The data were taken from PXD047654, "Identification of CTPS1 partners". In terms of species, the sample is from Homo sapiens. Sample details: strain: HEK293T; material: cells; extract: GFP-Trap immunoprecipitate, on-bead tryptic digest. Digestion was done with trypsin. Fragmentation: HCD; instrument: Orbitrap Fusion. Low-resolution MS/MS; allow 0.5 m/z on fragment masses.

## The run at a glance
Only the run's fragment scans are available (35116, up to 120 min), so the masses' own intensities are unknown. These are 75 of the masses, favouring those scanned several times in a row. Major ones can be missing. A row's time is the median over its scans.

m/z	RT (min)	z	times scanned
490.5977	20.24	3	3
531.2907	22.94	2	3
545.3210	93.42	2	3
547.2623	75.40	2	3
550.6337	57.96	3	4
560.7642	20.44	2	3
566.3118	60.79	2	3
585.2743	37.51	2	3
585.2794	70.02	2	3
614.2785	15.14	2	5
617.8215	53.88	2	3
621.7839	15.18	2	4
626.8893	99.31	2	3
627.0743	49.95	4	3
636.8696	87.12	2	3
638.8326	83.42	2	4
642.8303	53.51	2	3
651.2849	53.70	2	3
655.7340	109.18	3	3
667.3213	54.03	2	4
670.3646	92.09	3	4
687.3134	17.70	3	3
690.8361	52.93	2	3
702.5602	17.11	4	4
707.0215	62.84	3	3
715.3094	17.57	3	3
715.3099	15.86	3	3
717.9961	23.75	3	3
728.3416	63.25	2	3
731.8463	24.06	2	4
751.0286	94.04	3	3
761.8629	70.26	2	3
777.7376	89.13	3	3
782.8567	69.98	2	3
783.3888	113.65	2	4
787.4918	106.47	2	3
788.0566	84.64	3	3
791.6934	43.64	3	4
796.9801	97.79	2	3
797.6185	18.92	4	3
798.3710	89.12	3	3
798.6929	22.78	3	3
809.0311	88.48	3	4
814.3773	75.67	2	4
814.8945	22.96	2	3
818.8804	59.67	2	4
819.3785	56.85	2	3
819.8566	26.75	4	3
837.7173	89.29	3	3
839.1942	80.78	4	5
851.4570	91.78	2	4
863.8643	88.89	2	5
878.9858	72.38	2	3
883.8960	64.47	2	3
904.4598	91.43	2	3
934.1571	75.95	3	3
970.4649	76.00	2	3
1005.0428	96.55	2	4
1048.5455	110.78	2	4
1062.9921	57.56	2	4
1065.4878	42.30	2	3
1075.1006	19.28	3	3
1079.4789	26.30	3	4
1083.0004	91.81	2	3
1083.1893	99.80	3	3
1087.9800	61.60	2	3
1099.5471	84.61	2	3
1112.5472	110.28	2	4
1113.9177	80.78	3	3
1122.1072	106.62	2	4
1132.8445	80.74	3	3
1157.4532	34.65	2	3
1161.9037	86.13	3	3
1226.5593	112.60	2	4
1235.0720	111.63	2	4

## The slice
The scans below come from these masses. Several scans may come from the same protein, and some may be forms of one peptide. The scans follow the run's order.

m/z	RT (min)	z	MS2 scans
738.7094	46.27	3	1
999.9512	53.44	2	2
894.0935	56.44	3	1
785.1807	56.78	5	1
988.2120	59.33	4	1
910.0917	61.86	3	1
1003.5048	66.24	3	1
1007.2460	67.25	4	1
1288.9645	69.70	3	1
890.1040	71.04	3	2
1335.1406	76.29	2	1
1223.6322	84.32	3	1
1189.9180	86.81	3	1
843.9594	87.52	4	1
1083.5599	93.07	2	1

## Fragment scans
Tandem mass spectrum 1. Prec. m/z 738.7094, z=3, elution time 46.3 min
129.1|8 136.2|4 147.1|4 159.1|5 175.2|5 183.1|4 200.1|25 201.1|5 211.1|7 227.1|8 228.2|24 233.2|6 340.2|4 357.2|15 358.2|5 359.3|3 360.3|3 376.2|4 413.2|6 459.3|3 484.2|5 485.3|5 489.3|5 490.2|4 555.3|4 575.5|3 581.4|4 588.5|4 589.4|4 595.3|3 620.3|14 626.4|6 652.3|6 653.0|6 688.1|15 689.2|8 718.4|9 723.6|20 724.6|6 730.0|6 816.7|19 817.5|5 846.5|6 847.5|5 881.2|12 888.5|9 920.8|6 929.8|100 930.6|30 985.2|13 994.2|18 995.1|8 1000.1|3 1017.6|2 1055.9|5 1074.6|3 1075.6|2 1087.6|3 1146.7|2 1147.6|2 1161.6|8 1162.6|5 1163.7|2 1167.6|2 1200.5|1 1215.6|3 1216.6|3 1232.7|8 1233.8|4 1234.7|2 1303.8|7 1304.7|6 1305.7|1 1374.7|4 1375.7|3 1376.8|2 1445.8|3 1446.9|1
ID: NLEPEWAAAASEVKEQTK[+27.9949]GK (85%)
Protein: Protein disulfide-isomerase A6 (PDIA6, Q15084)
Annotated peaks: 147.1 y1+; 589.4 y5+; 718.4 y6+; 846.5 y7+; 1074.6 y9+; 1161.6 y10+; 581.4 y10++; 1232.7 y11+; 1303.8 y12+; 652.3 y12++; 1374.7 y13+; 688.1 y13++; 1445.8 y14+; 723.6 y14++; 816.7 y15++; 881.2 y16++; 929.8 y17++; 620.3 y17+++; 994.2 y18++; 228.2 b2+; 357.2 b3+; 129.1 y1-H2O+; 1215.6 y11-NH3+; 985.2 y18-H2O++; 211.1 b2-NH3+; 340.2 b3-NH3+; 626.4 b12-H2O++; 200.1 a2+; 555.3 a5+; 159.1 imm. W; 358.2 b3+ 13C; 1075.6 y9+ 13C; 1162.6 y10+ 13C; 1216.6 y11-NH3+ 13C; 1233.8 y11+ 13C; 1304.7 y12+ 13C; 1375.7 y13+ 13C; 1446.9 y14+ 13C

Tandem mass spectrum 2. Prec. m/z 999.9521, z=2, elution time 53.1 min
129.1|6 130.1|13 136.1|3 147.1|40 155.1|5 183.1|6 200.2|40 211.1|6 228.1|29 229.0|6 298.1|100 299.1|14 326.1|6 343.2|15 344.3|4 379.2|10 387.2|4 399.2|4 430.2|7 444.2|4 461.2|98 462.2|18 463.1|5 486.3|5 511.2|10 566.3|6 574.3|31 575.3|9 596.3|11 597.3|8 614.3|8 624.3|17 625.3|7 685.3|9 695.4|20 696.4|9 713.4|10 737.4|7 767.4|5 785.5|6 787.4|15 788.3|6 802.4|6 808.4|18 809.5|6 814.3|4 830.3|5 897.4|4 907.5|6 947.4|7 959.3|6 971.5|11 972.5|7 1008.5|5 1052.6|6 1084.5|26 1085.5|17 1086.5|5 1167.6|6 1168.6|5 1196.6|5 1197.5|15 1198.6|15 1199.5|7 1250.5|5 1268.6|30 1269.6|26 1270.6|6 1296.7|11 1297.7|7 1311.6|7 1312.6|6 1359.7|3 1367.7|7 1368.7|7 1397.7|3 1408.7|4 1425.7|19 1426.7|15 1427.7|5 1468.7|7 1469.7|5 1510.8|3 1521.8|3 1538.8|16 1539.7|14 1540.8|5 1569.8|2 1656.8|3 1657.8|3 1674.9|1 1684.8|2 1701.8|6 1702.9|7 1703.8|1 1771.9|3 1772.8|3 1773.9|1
ID: NLDSTTVAIHDEEIYC[+47.9847]K (90%)
Protein: Cysteine and glycine-rich protein 2 (CSRP2, Q16527)
Annotated peaks: 147.1 y1+; 298.1 y2+; 461.2 y3+; 574.3 y4+; 947.4 y7+; 1084.5 y8+; 1197.5 y9+; 1268.6 y10+; 1367.7 y11+; 1468.7 y12+; 1569.8 y13+; 1656.8 y14+; 1771.9 y15+; 228.1 b2+; 343.2 b3+; 430.2 b4+; 802.4 b8+; 1052.6 b10+; 1167.6 b11+; 1296.7 b12+; 1425.7 b13+; 1538.8 b14+; 1701.8 b15+; 129.1 y1-H2O+; 130.1 y1-NH3+; 444.2 y3-NH3+; 685.3 y5-H2O+; 814.3 y6-H2O+; 1250.5 y10-H2O+; 211.1 b2-NH3+; 326.1 b3-NH3+; 614.3 b6-H2O+; 713.4 b7-H2O+; 897.4 b9-H2O+; 1408.7 b13-NH3+; 1521.8 b14-NH3+; 1684.8 b15-NH3+; 200.2 a2+; 1397.7 a13+; 1510.8 a14+; 136.1 imm. Y; 462.2 y3+ 13C; 575.3 y4+ 13C; 1085.5 y8+ 13C; 1168.6 b11+ 13C; 1269.6 y10+ 13C; 1297.7 b12+ 13C; 1368.7 y11+ 13C; 1426.7 b13+ 13C; 1469.7 y12+ 13C; 1539.7 b14+ 13C; 1657.8 y14+ 13C; 1702.9 b15+ 13C; 1772.8 y15+ 13C

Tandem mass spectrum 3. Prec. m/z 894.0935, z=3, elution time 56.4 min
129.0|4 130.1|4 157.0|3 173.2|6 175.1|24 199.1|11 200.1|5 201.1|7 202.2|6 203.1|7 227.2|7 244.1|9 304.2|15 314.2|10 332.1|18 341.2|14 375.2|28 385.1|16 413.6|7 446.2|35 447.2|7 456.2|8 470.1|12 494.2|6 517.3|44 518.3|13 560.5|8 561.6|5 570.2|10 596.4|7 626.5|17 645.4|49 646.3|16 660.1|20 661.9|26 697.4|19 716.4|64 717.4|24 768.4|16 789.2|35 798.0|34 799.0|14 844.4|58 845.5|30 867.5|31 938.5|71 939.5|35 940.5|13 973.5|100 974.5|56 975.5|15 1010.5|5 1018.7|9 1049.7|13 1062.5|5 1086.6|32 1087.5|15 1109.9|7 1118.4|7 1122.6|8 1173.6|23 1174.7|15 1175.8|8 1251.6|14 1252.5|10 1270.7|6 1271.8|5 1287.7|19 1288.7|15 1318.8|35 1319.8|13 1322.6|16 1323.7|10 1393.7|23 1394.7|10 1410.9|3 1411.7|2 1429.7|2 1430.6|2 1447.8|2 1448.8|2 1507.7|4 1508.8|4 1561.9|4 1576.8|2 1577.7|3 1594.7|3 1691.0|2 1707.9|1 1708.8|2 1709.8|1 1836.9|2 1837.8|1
ID: MAEIGEHVAPSEAANSLEQAQAAAER (99%)
Protein: Multifunctional protein CAD (CAD, P27708)
Annotated peaks: 304.2 y2+; 375.2 y3+; 446.2 y4+; 517.3 y5+; 645.4 y6+; 716.4 y7+; 844.4 y8+; 973.5 y9+; 1086.6 y10+; 1173.6 y11+; 1287.7 y12+; 1429.7 y14+; 203.1 b2+; 332.1 b3+; 768.4 b7+; 385.1 b7++; 867.5 b8+; 938.5 b9+; 470.1 b9++; 1122.6 b11+; 1251.6 b12+; 626.5 b12++; 1322.6 b13+; 661.9 b13++; 1393.7 b14+; 697.4 b14++; 1507.7 b15+; 1594.7 b16+; 798.0 b16++; 1707.9 b17+; 1836.9 b18+; 1018.7 b20++; 1270.7 y12-NH3+; 314.2 b3-H2O+; 1577.7 b16-NH3+; 789.2 b16-H2O++; 175.1 y1+ or a2+; 447.2 y4+ 13C; 646.3 y6+ 13C; 717.4 y7+ 13C; 845.5 y8+ 13C; 939.5 b9+ 13C; 974.5 y9+ 13C; 1087.5 y10+ 13C; 1174.7 y11+ 13C; 1252.5 b12+ 13C; 1271.8 y12-NH3+ 13C; 1288.7 y12+ 13C; 1323.7 b13+ 13C; 1394.7 b14+ 13C; 1508.8 b15+ 13C; 1837.8 b18+ 13C

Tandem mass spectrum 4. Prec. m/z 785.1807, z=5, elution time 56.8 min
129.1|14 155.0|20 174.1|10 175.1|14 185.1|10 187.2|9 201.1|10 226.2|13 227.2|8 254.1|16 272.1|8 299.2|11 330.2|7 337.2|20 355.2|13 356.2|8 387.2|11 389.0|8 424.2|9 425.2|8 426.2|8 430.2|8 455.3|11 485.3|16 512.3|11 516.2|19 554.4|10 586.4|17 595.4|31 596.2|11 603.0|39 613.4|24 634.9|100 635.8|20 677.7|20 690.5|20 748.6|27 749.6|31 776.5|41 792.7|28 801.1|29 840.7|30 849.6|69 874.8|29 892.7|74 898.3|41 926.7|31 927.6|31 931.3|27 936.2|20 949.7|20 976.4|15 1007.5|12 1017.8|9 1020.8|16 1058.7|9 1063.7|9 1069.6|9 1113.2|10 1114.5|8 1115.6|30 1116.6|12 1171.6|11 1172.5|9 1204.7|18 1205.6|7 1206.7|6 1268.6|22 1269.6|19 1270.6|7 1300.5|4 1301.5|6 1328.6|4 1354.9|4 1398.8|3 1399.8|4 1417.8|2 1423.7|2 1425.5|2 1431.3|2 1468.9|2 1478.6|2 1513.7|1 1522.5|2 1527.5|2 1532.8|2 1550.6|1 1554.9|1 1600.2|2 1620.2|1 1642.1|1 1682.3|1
ID: NSPVTKT[+79.9663]PPRDLPTIPGVTSPSSDEPPM[+15.9949]EASQSHLR (65%); or NSPVT[+79.9663]KTPPRDLPTIPGVTSPSSDEPPM[+15.9949]EASQSHLR (15%); or NS[+79.9663]PVTKTPPRDLPTIPGVTSPSSDEPPM[+15.9949]EASQSHLR (5%); or NSPVTKTPPRDLPT[+79.9663]IPGVTSPSSDEPPM[+15.9949]EASQSHLR (5%)
Protein: Eukaryotic translation initiation factor 4E-binding protein 1 (EIF4EBP1, Q13541)
Annotated peaks (best match): 175.1 y1+; 512.3 y4+; 927.6 y8+; 1171.6 y10+; 586.4 y10++; 1268.6 y11+; 634.9 y11++; 892.7 y16++; 936.2 y17++; 299.2 b3+; 792.7 b14++; 849.6 b15++; 898.3 b16++; 926.7 b17++; 976.4 b18++; 185.1 b2-NH3+; 1069.6 b21-H3PO4++; 1513.7 b29-H3PO4++; 174.1 a2+; 1113.2 y21++ or b22-H3PO4++; 1172.5 y10+ 13C; 1269.6 y11+ 13C

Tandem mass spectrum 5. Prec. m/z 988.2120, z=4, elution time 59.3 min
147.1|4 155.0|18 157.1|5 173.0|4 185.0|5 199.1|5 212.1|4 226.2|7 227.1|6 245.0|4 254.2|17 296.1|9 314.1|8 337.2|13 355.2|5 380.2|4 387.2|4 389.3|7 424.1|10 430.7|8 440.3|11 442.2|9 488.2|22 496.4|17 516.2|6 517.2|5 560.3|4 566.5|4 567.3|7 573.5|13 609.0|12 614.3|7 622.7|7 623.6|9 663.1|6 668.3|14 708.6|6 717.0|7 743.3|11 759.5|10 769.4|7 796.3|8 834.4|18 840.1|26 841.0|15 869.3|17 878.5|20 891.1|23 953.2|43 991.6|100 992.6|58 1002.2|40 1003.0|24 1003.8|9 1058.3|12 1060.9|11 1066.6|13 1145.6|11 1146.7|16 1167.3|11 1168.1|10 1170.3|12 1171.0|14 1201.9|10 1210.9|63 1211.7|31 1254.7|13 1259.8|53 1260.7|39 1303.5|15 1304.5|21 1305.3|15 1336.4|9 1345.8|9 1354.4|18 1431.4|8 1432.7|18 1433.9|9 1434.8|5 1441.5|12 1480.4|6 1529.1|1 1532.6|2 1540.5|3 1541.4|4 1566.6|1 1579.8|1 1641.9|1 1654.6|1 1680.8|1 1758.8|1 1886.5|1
ID: TPPRDLPTIPGVTSPSSDEPPMEASQSHLRNS[+79.9663]PEDK (80%); or TPPRDLPTIPGVTSPSSDEPPMEASQS[+79.9663]HLRNSPEDK (5%); or TPPRDLPTIPGVTSPSSDEPPMEAS[+79.9663]QSHLRNSPEDK (5%)
Protein: Eukaryotic translation initiation factor 4E-binding protein 1 (EIF4EBP1, Q13541)
Annotated peaks (best match): 147.1 y1+; 488.2 y4+; 769.4 y6+; 1002.2 y17++; 1066.6 y18++; 1210.9 y21++; 1259.8 y22++; 840.1 y22+++; 1303.5 y23++; 869.3 y23+++; 1480.4 y27++; 199.1 b2+; 296.1 b3+; 567.3 b5+; 389.3 b7++; 878.5 b8+; 991.6 b9+; 496.4 b9++; 1145.6 b11+; 573.5 b11++; 1345.8 b13+; 1432.7 b14+; 1579.8 y14-H3PO4+; 1304.5 y24-H3PO4++; 1354.4 y25-H3PO4++; 759.5 b7-H2O+; 424.1 a4+; 953.2 y17-H3PO4++ or y16++; 1167.3 y20++ or y32+++; 1201.9 b23++ or y21-H2O++; 992.6 b9+ 13C

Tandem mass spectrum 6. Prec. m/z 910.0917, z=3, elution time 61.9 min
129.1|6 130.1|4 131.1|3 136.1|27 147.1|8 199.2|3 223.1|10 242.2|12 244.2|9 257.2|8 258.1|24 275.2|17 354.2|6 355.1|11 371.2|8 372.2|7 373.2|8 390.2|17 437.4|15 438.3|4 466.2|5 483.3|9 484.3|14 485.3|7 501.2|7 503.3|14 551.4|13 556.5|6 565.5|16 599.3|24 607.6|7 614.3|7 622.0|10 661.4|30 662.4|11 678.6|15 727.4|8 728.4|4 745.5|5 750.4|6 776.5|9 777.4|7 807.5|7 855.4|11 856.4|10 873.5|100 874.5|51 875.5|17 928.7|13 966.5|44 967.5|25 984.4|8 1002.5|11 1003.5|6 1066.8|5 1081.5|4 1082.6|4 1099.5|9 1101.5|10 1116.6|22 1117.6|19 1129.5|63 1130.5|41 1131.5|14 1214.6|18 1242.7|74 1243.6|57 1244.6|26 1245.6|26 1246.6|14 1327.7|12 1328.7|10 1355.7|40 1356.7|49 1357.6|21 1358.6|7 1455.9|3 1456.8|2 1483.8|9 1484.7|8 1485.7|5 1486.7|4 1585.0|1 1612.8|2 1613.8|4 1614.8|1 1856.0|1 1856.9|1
ID: SYIDRDSEYLLQENEPDGTLDQK (99%)
Protein: ATP-dependent DNA/RNA helicase DHX36 (DHX36, Q9H2U1)
Annotated peaks: 147.1 y1+; 275.2 y2+; 390.2 y3+; 503.3 y4+; 661.4 y6+; 776.5 y7+; 873.5 y8+; 437.4 y8++; 1002.5 y9+; 1116.6 y10+; 750.4 b6+; 966.5 b8+; 1129.5 b9+; 565.5 b9++; 1242.7 b10+; 622.0 b10++; 1355.7 b11+; 678.6 b11++; 1483.8 b12+; 1612.8 b13+; 1856.0 b15+; 928.7 b15++; 129.1 y1-H2O+; 257.2 y2-H2O+; 258.1 y2-NH3+; 373.2 y3-NH3+; 984.4 y9-H2O+; 1099.5 y10-NH3+; 614.3 y11-H2O++; 223.1 a2+; 1101.5 a9+; 1214.6 a10+; 136.1 imm. Y; 662.4 y6+ 13C; 874.5 y8+ 13C; 967.5 b8+ 13C; 1003.5 y9+ 13C; 1117.6 y10+ 13C; 1130.5 b9+ 13C; 1243.6 b10+ 13C; 1484.7 b12+ 13C; 1856.9 b15+ 13C

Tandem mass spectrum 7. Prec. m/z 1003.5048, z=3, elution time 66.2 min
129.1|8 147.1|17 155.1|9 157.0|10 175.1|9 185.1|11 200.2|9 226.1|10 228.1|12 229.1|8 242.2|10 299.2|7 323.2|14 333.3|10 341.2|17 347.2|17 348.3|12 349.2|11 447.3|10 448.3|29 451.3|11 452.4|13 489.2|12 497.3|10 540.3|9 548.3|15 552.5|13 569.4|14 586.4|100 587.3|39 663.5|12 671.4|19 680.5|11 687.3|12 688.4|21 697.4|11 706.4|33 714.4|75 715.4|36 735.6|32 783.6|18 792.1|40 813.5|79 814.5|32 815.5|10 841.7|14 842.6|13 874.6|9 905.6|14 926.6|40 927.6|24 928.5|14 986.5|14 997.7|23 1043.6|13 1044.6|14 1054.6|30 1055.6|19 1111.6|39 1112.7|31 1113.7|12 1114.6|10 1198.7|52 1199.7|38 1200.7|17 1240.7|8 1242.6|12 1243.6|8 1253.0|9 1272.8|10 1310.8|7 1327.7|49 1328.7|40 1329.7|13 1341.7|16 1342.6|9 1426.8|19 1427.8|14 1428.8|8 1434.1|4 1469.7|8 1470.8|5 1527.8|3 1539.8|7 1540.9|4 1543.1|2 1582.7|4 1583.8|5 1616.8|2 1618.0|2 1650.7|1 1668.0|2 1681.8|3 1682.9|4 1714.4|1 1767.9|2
ID: unidentified

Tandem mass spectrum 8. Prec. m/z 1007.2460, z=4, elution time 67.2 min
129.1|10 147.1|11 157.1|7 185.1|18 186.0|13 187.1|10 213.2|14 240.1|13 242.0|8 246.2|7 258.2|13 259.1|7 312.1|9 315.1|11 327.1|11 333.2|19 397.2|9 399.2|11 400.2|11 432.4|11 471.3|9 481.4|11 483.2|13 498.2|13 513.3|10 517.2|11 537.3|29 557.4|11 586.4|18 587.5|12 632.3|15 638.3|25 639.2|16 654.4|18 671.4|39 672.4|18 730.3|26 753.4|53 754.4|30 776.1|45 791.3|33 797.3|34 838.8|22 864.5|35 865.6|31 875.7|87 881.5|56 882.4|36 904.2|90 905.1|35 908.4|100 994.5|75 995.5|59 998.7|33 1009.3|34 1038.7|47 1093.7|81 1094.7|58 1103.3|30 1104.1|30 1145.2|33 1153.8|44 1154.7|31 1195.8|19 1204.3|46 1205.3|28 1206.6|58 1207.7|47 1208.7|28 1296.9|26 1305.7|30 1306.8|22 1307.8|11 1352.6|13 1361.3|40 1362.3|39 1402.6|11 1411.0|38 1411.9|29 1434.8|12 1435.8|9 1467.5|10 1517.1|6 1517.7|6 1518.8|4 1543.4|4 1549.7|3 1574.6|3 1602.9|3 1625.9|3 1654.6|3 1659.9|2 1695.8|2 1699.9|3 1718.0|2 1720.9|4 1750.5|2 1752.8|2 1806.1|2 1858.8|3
ID: KEAAAAEPPRENGLDEAGPGDETTGQEVIVIQDTGFSVK (99%)
Protein: Clustered mitochondria protein homolog (CLUH, O75153)
Annotated peaks: 147.1 y1+; 246.2 y2+; 333.2 y3+; 537.3 y5+; 638.3 y6+; 753.4 y7+; 881.5 y8+; 994.5 y9+; 1093.7 y10+; 1206.6 y11+; 1305.7 y12+; 1720.9 y16+; 258.2 b2+; 471.3 b5+; 671.4 b7+; 1549.7 b15+; 875.7 b17++; 904.2 b18++; 1038.7 b21++; 1103.3 b22++; 1153.8 b23++; 1204.3 b24++; 1361.3 b27++; 1411.0 b28++; 1467.5 b29++; 1517.1 b30++; 129.1 y1-H2O+; 315.1 y3-H2O+; 1602.9 y15-NH3+; 240.1 b2-H2O+; 312.1 b3-NH3+; 654.4 b7-NH3+ or b20+++; 1296.9 y25++ or b26++; 1434.8 y13+ or b14+; 672.4 b7+ 13C; 754.4 y7+ 13C; 882.4 y8+ 13C; 995.5 y9+ 13C; 1094.7 y10+ 13C; 1207.7 y11+ 13C; 1306.8 y12+ 13C

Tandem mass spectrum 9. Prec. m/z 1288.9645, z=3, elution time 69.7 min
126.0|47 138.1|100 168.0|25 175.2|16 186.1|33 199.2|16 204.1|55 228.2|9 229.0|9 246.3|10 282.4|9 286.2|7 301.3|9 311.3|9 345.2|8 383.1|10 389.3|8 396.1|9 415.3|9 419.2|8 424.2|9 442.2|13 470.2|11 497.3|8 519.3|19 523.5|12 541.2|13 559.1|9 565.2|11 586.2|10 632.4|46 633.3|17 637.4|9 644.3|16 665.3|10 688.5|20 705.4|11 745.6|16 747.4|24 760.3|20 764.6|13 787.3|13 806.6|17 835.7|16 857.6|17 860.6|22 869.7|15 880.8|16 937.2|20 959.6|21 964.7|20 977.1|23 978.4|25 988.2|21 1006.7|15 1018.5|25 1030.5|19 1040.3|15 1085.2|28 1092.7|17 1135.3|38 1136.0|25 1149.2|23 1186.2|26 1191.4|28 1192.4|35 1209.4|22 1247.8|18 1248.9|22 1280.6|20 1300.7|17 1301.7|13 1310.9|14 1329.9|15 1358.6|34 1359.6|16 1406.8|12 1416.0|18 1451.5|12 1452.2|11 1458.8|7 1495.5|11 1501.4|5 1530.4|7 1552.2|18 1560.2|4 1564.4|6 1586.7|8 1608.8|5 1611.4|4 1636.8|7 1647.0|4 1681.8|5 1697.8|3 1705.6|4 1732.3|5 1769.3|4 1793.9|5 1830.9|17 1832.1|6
ID: unknown

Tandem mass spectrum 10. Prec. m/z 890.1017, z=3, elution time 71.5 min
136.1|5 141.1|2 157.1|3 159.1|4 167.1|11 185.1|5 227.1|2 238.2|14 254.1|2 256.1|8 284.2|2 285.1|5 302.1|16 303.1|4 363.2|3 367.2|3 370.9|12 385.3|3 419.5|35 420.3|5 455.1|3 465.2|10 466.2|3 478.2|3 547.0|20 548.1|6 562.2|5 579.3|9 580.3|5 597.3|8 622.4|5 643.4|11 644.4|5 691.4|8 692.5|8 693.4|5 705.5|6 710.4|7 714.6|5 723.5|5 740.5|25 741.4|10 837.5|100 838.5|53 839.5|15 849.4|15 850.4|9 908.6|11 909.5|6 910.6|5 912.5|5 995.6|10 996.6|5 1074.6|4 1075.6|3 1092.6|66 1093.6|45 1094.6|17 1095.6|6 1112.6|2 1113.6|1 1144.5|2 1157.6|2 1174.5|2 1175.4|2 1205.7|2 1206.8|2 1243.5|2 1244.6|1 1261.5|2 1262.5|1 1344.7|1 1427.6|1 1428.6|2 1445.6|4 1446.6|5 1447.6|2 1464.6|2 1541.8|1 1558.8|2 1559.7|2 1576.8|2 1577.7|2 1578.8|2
ID: WDYPEGTPNGGSTTLPSAPPPASAGLK (99%)
Protein: Negative regulator of P-body association (NBDY, A0A0U1RRE5)
Annotated peaks: 238.2 y5++; 643.4 y7+; 740.5 y8+; 370.9 y8++; 837.5 y9+; 419.5 y9++; 908.6 y10+; 995.6 y11+; 1092.6 y12+; 547.0 y12++; 1205.7 y13+; 302.1 b2+; 465.2 b3+; 562.2 b4+; 691.4 b5+; 849.4 b7+; 1174.5 b11+; 1261.5 b12+; 1576.8 b15+; 1074.6 y12-H2O+; 284.2 b2-H2O+; 1445.6 b14-H2O+; 1446.6 b14-NH3+; 136.1 imm. Y; 466.2 b3+ 13C; 644.4 y7+ 13C; 741.4 y8+ 13C; 838.5 y9+ 13C; 850.4 b7+ 13C; 909.5 y10+ 13C; 996.6 y11+ 13C; 1093.6 y12+ 13C; 1206.8 y13+ 13C; 1262.5 b12+ 13C; 1447.6 b14-NH3+ 13C; 1577.7 b15+ 13C

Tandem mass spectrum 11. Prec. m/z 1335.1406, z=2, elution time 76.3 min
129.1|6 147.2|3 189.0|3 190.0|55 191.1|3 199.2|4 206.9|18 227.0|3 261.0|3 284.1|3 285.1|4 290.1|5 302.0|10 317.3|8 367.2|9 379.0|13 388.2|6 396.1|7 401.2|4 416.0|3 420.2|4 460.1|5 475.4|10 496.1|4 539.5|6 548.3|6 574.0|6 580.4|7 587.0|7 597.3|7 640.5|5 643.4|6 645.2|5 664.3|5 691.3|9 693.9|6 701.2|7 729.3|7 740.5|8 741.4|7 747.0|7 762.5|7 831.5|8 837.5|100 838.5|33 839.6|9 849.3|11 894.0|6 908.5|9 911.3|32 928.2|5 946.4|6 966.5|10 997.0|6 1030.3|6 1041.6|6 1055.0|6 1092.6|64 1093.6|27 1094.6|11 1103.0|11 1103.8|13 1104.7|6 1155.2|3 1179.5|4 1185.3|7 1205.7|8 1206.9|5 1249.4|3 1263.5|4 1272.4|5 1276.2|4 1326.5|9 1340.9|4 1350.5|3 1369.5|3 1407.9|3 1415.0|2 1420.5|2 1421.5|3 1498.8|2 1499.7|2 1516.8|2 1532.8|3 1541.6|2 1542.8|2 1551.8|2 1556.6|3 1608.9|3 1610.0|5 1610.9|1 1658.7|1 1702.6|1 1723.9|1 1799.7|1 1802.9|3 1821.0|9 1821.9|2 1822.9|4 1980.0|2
Compared with scan 10, the neutral mass is about 0.98 Da heavier. Recurring here: scan 10's b5+, b7+, y7+, y8+, y9+, y10+, y12+ and y13+.
ID: WDYPEGTPN[+0.9840]GGSTTLPSAPPPASAGLK (95%)
Protein: Negative regulator of P-body association (NBDY, A0A0U1RRE5)
Annotated peaks: 147.2 y1+; 317.3 y3+; 388.2 y4+; 475.4 y5+; 643.4 y7+; 740.5 y8+; 837.5 y9+; 908.5 y10+; 1092.6 y12+; 1205.7 y13+; 1407.9 y15+; 1551.8 y17+; 1608.9 y18+; 1723.9 y19+; 1821.0 y20+; 911.3 y20++; 1103.0 y24++; 302.0 b2+; 691.3 b5+; 849.3 b7+; 946.4 b8+; 129.1 y1-H2O+; 1802.9 y20-H2O+; 284.1 b2-H2O+; 285.1 b2-NH3+; 831.5 b7-H2O+; 1326.5 parent-H2O++; 838.5 y9+ 13C; 1093.6 y12+ 13C; 1206.9 y13+ 13C; 1821.9 y20+ 13C

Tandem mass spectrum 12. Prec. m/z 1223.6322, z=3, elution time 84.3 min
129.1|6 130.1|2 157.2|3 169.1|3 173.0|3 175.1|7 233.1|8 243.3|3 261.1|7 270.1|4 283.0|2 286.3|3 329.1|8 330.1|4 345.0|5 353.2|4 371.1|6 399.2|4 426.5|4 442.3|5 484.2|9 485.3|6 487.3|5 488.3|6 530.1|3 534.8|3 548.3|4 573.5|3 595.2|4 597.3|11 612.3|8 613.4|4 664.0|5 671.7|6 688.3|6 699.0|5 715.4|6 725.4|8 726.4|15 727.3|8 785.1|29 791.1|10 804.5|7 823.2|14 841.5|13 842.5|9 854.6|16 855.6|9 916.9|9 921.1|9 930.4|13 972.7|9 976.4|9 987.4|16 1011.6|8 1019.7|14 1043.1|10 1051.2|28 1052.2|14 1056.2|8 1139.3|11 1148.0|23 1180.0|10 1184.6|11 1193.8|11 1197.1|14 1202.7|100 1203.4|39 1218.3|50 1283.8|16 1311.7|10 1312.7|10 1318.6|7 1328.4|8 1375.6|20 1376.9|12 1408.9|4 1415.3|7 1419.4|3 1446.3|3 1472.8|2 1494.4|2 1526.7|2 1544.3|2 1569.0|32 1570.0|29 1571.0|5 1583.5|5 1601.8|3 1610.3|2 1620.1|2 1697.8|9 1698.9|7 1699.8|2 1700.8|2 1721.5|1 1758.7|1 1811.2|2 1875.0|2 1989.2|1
ID: M[+15.9949]IEDAERDGTLKPGDTIIEPTSGNTGIGLALAAAVR (90%)
Protein: Cystathionine beta-synthase (CBS, P35520)
Annotated peaks: 175.1 y1+; 173.0 y3++; 841.5 y9+; 1011.6 y11+; 1283.8 y14+; 1569.0 y17+; 785.1 y17++; 1697.8 y18+; 1148.0 y24++; 1318.6 y27++; 261.1 b2+; 976.4 b8+; 1375.6 b12+; 1472.8 b13+; 823.2 b15++; 930.4 b17++; 1051.2 b19++; 1193.8 b22++; 157.2 y1-H2O+; 399.2 y4-NH3+; 1202.7 y25-H2O++; 243.3 b2-H2O+; 921.1 b17-H2O++; 1184.6 b22-H2O++; 233.1 a2+; 842.5 y9+ 13C; 1570.0 y17+ 13C; 1698.9 y18+ 13C

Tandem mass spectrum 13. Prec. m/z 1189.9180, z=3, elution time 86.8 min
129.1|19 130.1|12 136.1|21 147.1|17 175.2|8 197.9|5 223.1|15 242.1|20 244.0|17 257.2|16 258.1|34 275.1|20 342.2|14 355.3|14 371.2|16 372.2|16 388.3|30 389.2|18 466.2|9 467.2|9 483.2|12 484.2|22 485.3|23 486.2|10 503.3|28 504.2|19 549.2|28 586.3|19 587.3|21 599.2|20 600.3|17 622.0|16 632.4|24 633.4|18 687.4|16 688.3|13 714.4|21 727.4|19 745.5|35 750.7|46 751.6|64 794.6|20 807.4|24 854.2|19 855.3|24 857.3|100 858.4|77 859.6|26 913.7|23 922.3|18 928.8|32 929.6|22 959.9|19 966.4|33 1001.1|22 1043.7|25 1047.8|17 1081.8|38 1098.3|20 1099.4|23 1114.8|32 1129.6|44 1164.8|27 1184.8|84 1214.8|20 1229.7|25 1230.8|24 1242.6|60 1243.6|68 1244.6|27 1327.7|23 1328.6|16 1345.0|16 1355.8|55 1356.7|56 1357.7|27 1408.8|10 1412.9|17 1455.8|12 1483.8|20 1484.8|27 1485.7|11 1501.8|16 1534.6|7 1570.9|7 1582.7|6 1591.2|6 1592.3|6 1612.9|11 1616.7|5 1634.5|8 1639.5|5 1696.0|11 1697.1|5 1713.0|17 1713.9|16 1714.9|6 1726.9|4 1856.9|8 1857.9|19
Compared with scan 6, the neutral mass is about 839.48 Da heavier. Recurring here: that scan's b8+, b9+, b10+, b10++, b13+, b15++, y1+ and y2+. Shifted by that mass, divided by the ion's charge: scan 6's y3+ to 1229.7 (y10+ here), y8+ to 1713.0 (y15+ here), y8++ to 857.3 (y15++ here).
ID: SYIDRDSEYLLQENEPDGTLDQKLLEDLQK (99%)
Protein: ATP-dependent DNA/RNA helicase DHX36 (DHX36, Q9H2U1)
Annotated peaks: 147.1 y1+; 275.1 y2+; 388.3 y3+; 503.3 y4+; 632.4 y5+; 745.5 y6+; 1114.8 y9+; 1229.7 y10+; 1713.0 y15+; 857.3 y15++; 966.4 b8+; 1129.6 b9+; 1242.6 b10+; 622.0 b10++; 1612.9 b13+; 1726.9 b14+; 928.8 b15++; 1591.2 b27++; 129.1 y1-H2O+; 257.2 y2-H2O+; 371.2 y3-NH3+; 485.3 y4-H2O+; 727.4 y6-H2O+; 223.1 a2+; 1327.7 a11+; 1355.8 b11+ or b23++; 1483.8 b12+ or y13-NH3+; 136.1 imm. Y; 486.2 y4-H2O+ 13C; 1713.9 y15+ 13C

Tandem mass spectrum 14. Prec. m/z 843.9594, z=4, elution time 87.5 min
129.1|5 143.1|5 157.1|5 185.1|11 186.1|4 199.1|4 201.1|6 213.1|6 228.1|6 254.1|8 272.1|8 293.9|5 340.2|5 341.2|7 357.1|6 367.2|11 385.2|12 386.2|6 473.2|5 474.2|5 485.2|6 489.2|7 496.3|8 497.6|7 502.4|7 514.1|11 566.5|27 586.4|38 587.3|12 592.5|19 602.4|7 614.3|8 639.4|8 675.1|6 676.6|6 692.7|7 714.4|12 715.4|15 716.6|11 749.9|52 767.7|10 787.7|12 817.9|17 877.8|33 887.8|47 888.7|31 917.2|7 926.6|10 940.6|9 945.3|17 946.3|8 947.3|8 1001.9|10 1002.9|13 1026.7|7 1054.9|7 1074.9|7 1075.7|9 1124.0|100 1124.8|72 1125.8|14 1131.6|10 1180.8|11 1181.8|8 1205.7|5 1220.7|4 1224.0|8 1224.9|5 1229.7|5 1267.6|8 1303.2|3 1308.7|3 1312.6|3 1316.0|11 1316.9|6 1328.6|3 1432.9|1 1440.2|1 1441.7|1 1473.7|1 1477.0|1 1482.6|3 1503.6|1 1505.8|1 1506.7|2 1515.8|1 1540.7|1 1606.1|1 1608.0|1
ID: LVQNGTEPSSLPFLDPN[+0.9840]ARPLVPEVSIKTPR (60%); or LVQN[+0.9840]GTEPSSLPFLDPNARPLVPEVSIKTPR (20%)
Protein: Multifunctional protein CAD (CAD, P27708), if the peptide is right
Annotated peaks (best match): 272.1 y2+; 614.3 y5+; 1026.7 y9+; 514.1 y9++; 887.8 y16++; 592.5 y16+++; 945.3 y17++; 1001.9 y18++; 1075.7 y19++; 1124.0 y20++; 749.9 y20+++; 1180.8 y21++; 787.7 y21+++; 1267.6 y23++; 877.8 y24+++; 213.1 b2+; 341.2 b3+; 926.6 b9+; 157.1 y1-H2O+; 254.1 y2-H2O+; 1220.7 y11-H2O+; 586.4 y16-H2O+++; 1205.7 b12-H2O+; 185.1 a2+; 714.4 a7+

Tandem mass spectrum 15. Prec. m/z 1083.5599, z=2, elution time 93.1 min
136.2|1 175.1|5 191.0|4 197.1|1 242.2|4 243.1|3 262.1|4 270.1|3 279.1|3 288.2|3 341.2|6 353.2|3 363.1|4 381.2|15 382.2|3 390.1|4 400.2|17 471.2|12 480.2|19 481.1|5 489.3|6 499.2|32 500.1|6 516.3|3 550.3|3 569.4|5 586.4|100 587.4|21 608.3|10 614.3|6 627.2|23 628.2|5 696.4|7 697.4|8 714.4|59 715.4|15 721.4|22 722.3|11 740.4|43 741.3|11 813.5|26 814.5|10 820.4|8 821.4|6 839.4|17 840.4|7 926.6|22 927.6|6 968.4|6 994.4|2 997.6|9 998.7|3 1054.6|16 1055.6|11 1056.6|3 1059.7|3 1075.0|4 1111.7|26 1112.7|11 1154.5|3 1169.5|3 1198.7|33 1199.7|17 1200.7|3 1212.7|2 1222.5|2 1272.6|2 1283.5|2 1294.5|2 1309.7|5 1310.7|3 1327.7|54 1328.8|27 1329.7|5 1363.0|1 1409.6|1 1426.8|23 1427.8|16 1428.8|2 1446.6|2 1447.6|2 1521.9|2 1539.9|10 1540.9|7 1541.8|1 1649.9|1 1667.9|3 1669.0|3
ID: LERVKNQWDGTQ[+0.9840]HGVELR (65%); or LER[+0.9840]VKNQWDGTQHGVELR (5%)
Protein: Utrophin (UTRN, P46939), if the peptide is right
Annotated peaks (best match): 175.1 y1+; 288.2 y2+; 516.3 y4+; 839.4 y7+; 997.6 y9+; 499.2 y9++; 1426.8 y12+; 740.4 b6+; 1054.6 b8+; 1169.5 b9+; 1327.7 b11+; 270.1 y2-H2O+; 400.2 y3-NH3+; 381.2 b3-H2O+; 480.2 b4-H2O+; 608.3 b5-H2O+; 1309.7 b11-H2O+; 1198.7 a10+; 481.1 b4-H2O+ 13C; 741.3 b6+ 13C; 998.7 y9+ 13C; 1055.6 b8+ 13C; 1328.8 b11+ 13C; 1427.8 y12+ 13C

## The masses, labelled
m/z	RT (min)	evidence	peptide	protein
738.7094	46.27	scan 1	NLEPEWAAAASEVKEQTK[+27.9949]GK	PDIA6
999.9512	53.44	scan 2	NLDSTTVAIHDEEIYC[+47.9847]K	CSRP2
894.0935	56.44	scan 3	MAEIGEHVAPSEAANSLEQAQAAAER	CAD
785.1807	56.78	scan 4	NSPVTKT[+79.9663]PPRDLPTIPGVTSPSSDEPPM[+15.9949]EASQSHLR (site uncertain)	EIF4EBP1
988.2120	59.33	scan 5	TPPRDLPTIPGVTSPSSDEPPMEASQSHLRNS[+79.9663]PEDK (site uncertain)	EIF4EBP1
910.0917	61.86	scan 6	SYIDRDSEYLLQENEPDGTLDQK	DHX36
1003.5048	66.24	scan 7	no label	-
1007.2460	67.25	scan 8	KEAAAAEPPRENGLDEAGPGDETTGQEVIVIQDTGFSVK	CLUH
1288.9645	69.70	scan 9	no label	-
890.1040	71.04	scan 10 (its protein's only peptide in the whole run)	WDYPEGTPNGGSTTLPSAPPPASAGLK	NBDY (rests on one peptide)
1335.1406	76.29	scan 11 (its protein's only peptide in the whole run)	WDYPEGTPN[+0.9840]GGSTTLPSAPPPASAGLK	NBDY (rests on one peptide)
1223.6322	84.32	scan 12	M[+15.9949]IEDAERDGTLKPGDTIIEPTSGNTGIGLALAAAVR	CBS
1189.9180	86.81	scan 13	SYIDRDSEYLLQENEPDGTLDQKLLEDLQK	DHX36
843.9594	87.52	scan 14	LVQNGTEPSSLPFLDPN[+0.9840]ARPLVPEVSIKTPR (uncertain)	CAD, if the peptide is right
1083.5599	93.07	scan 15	LERVKNQWDGTQ[+0.9840]HGVELR (uncertain)	UTRN, if the peptide is right

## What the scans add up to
- Scans 4 and 5: 2 peptides of Eukaryotic translation initiation factor 4E-binding protein 1 (EIF4EBP1, Q13541). These scans cover residues 64-105 of its 118 residues.
- Scans 6 and 13: 2 peptides of ATP-dependent DNA/RNA helicase DHX36 (DHX36, Q9H2U1). These scans cover residues 161-190 of its 1008 residues.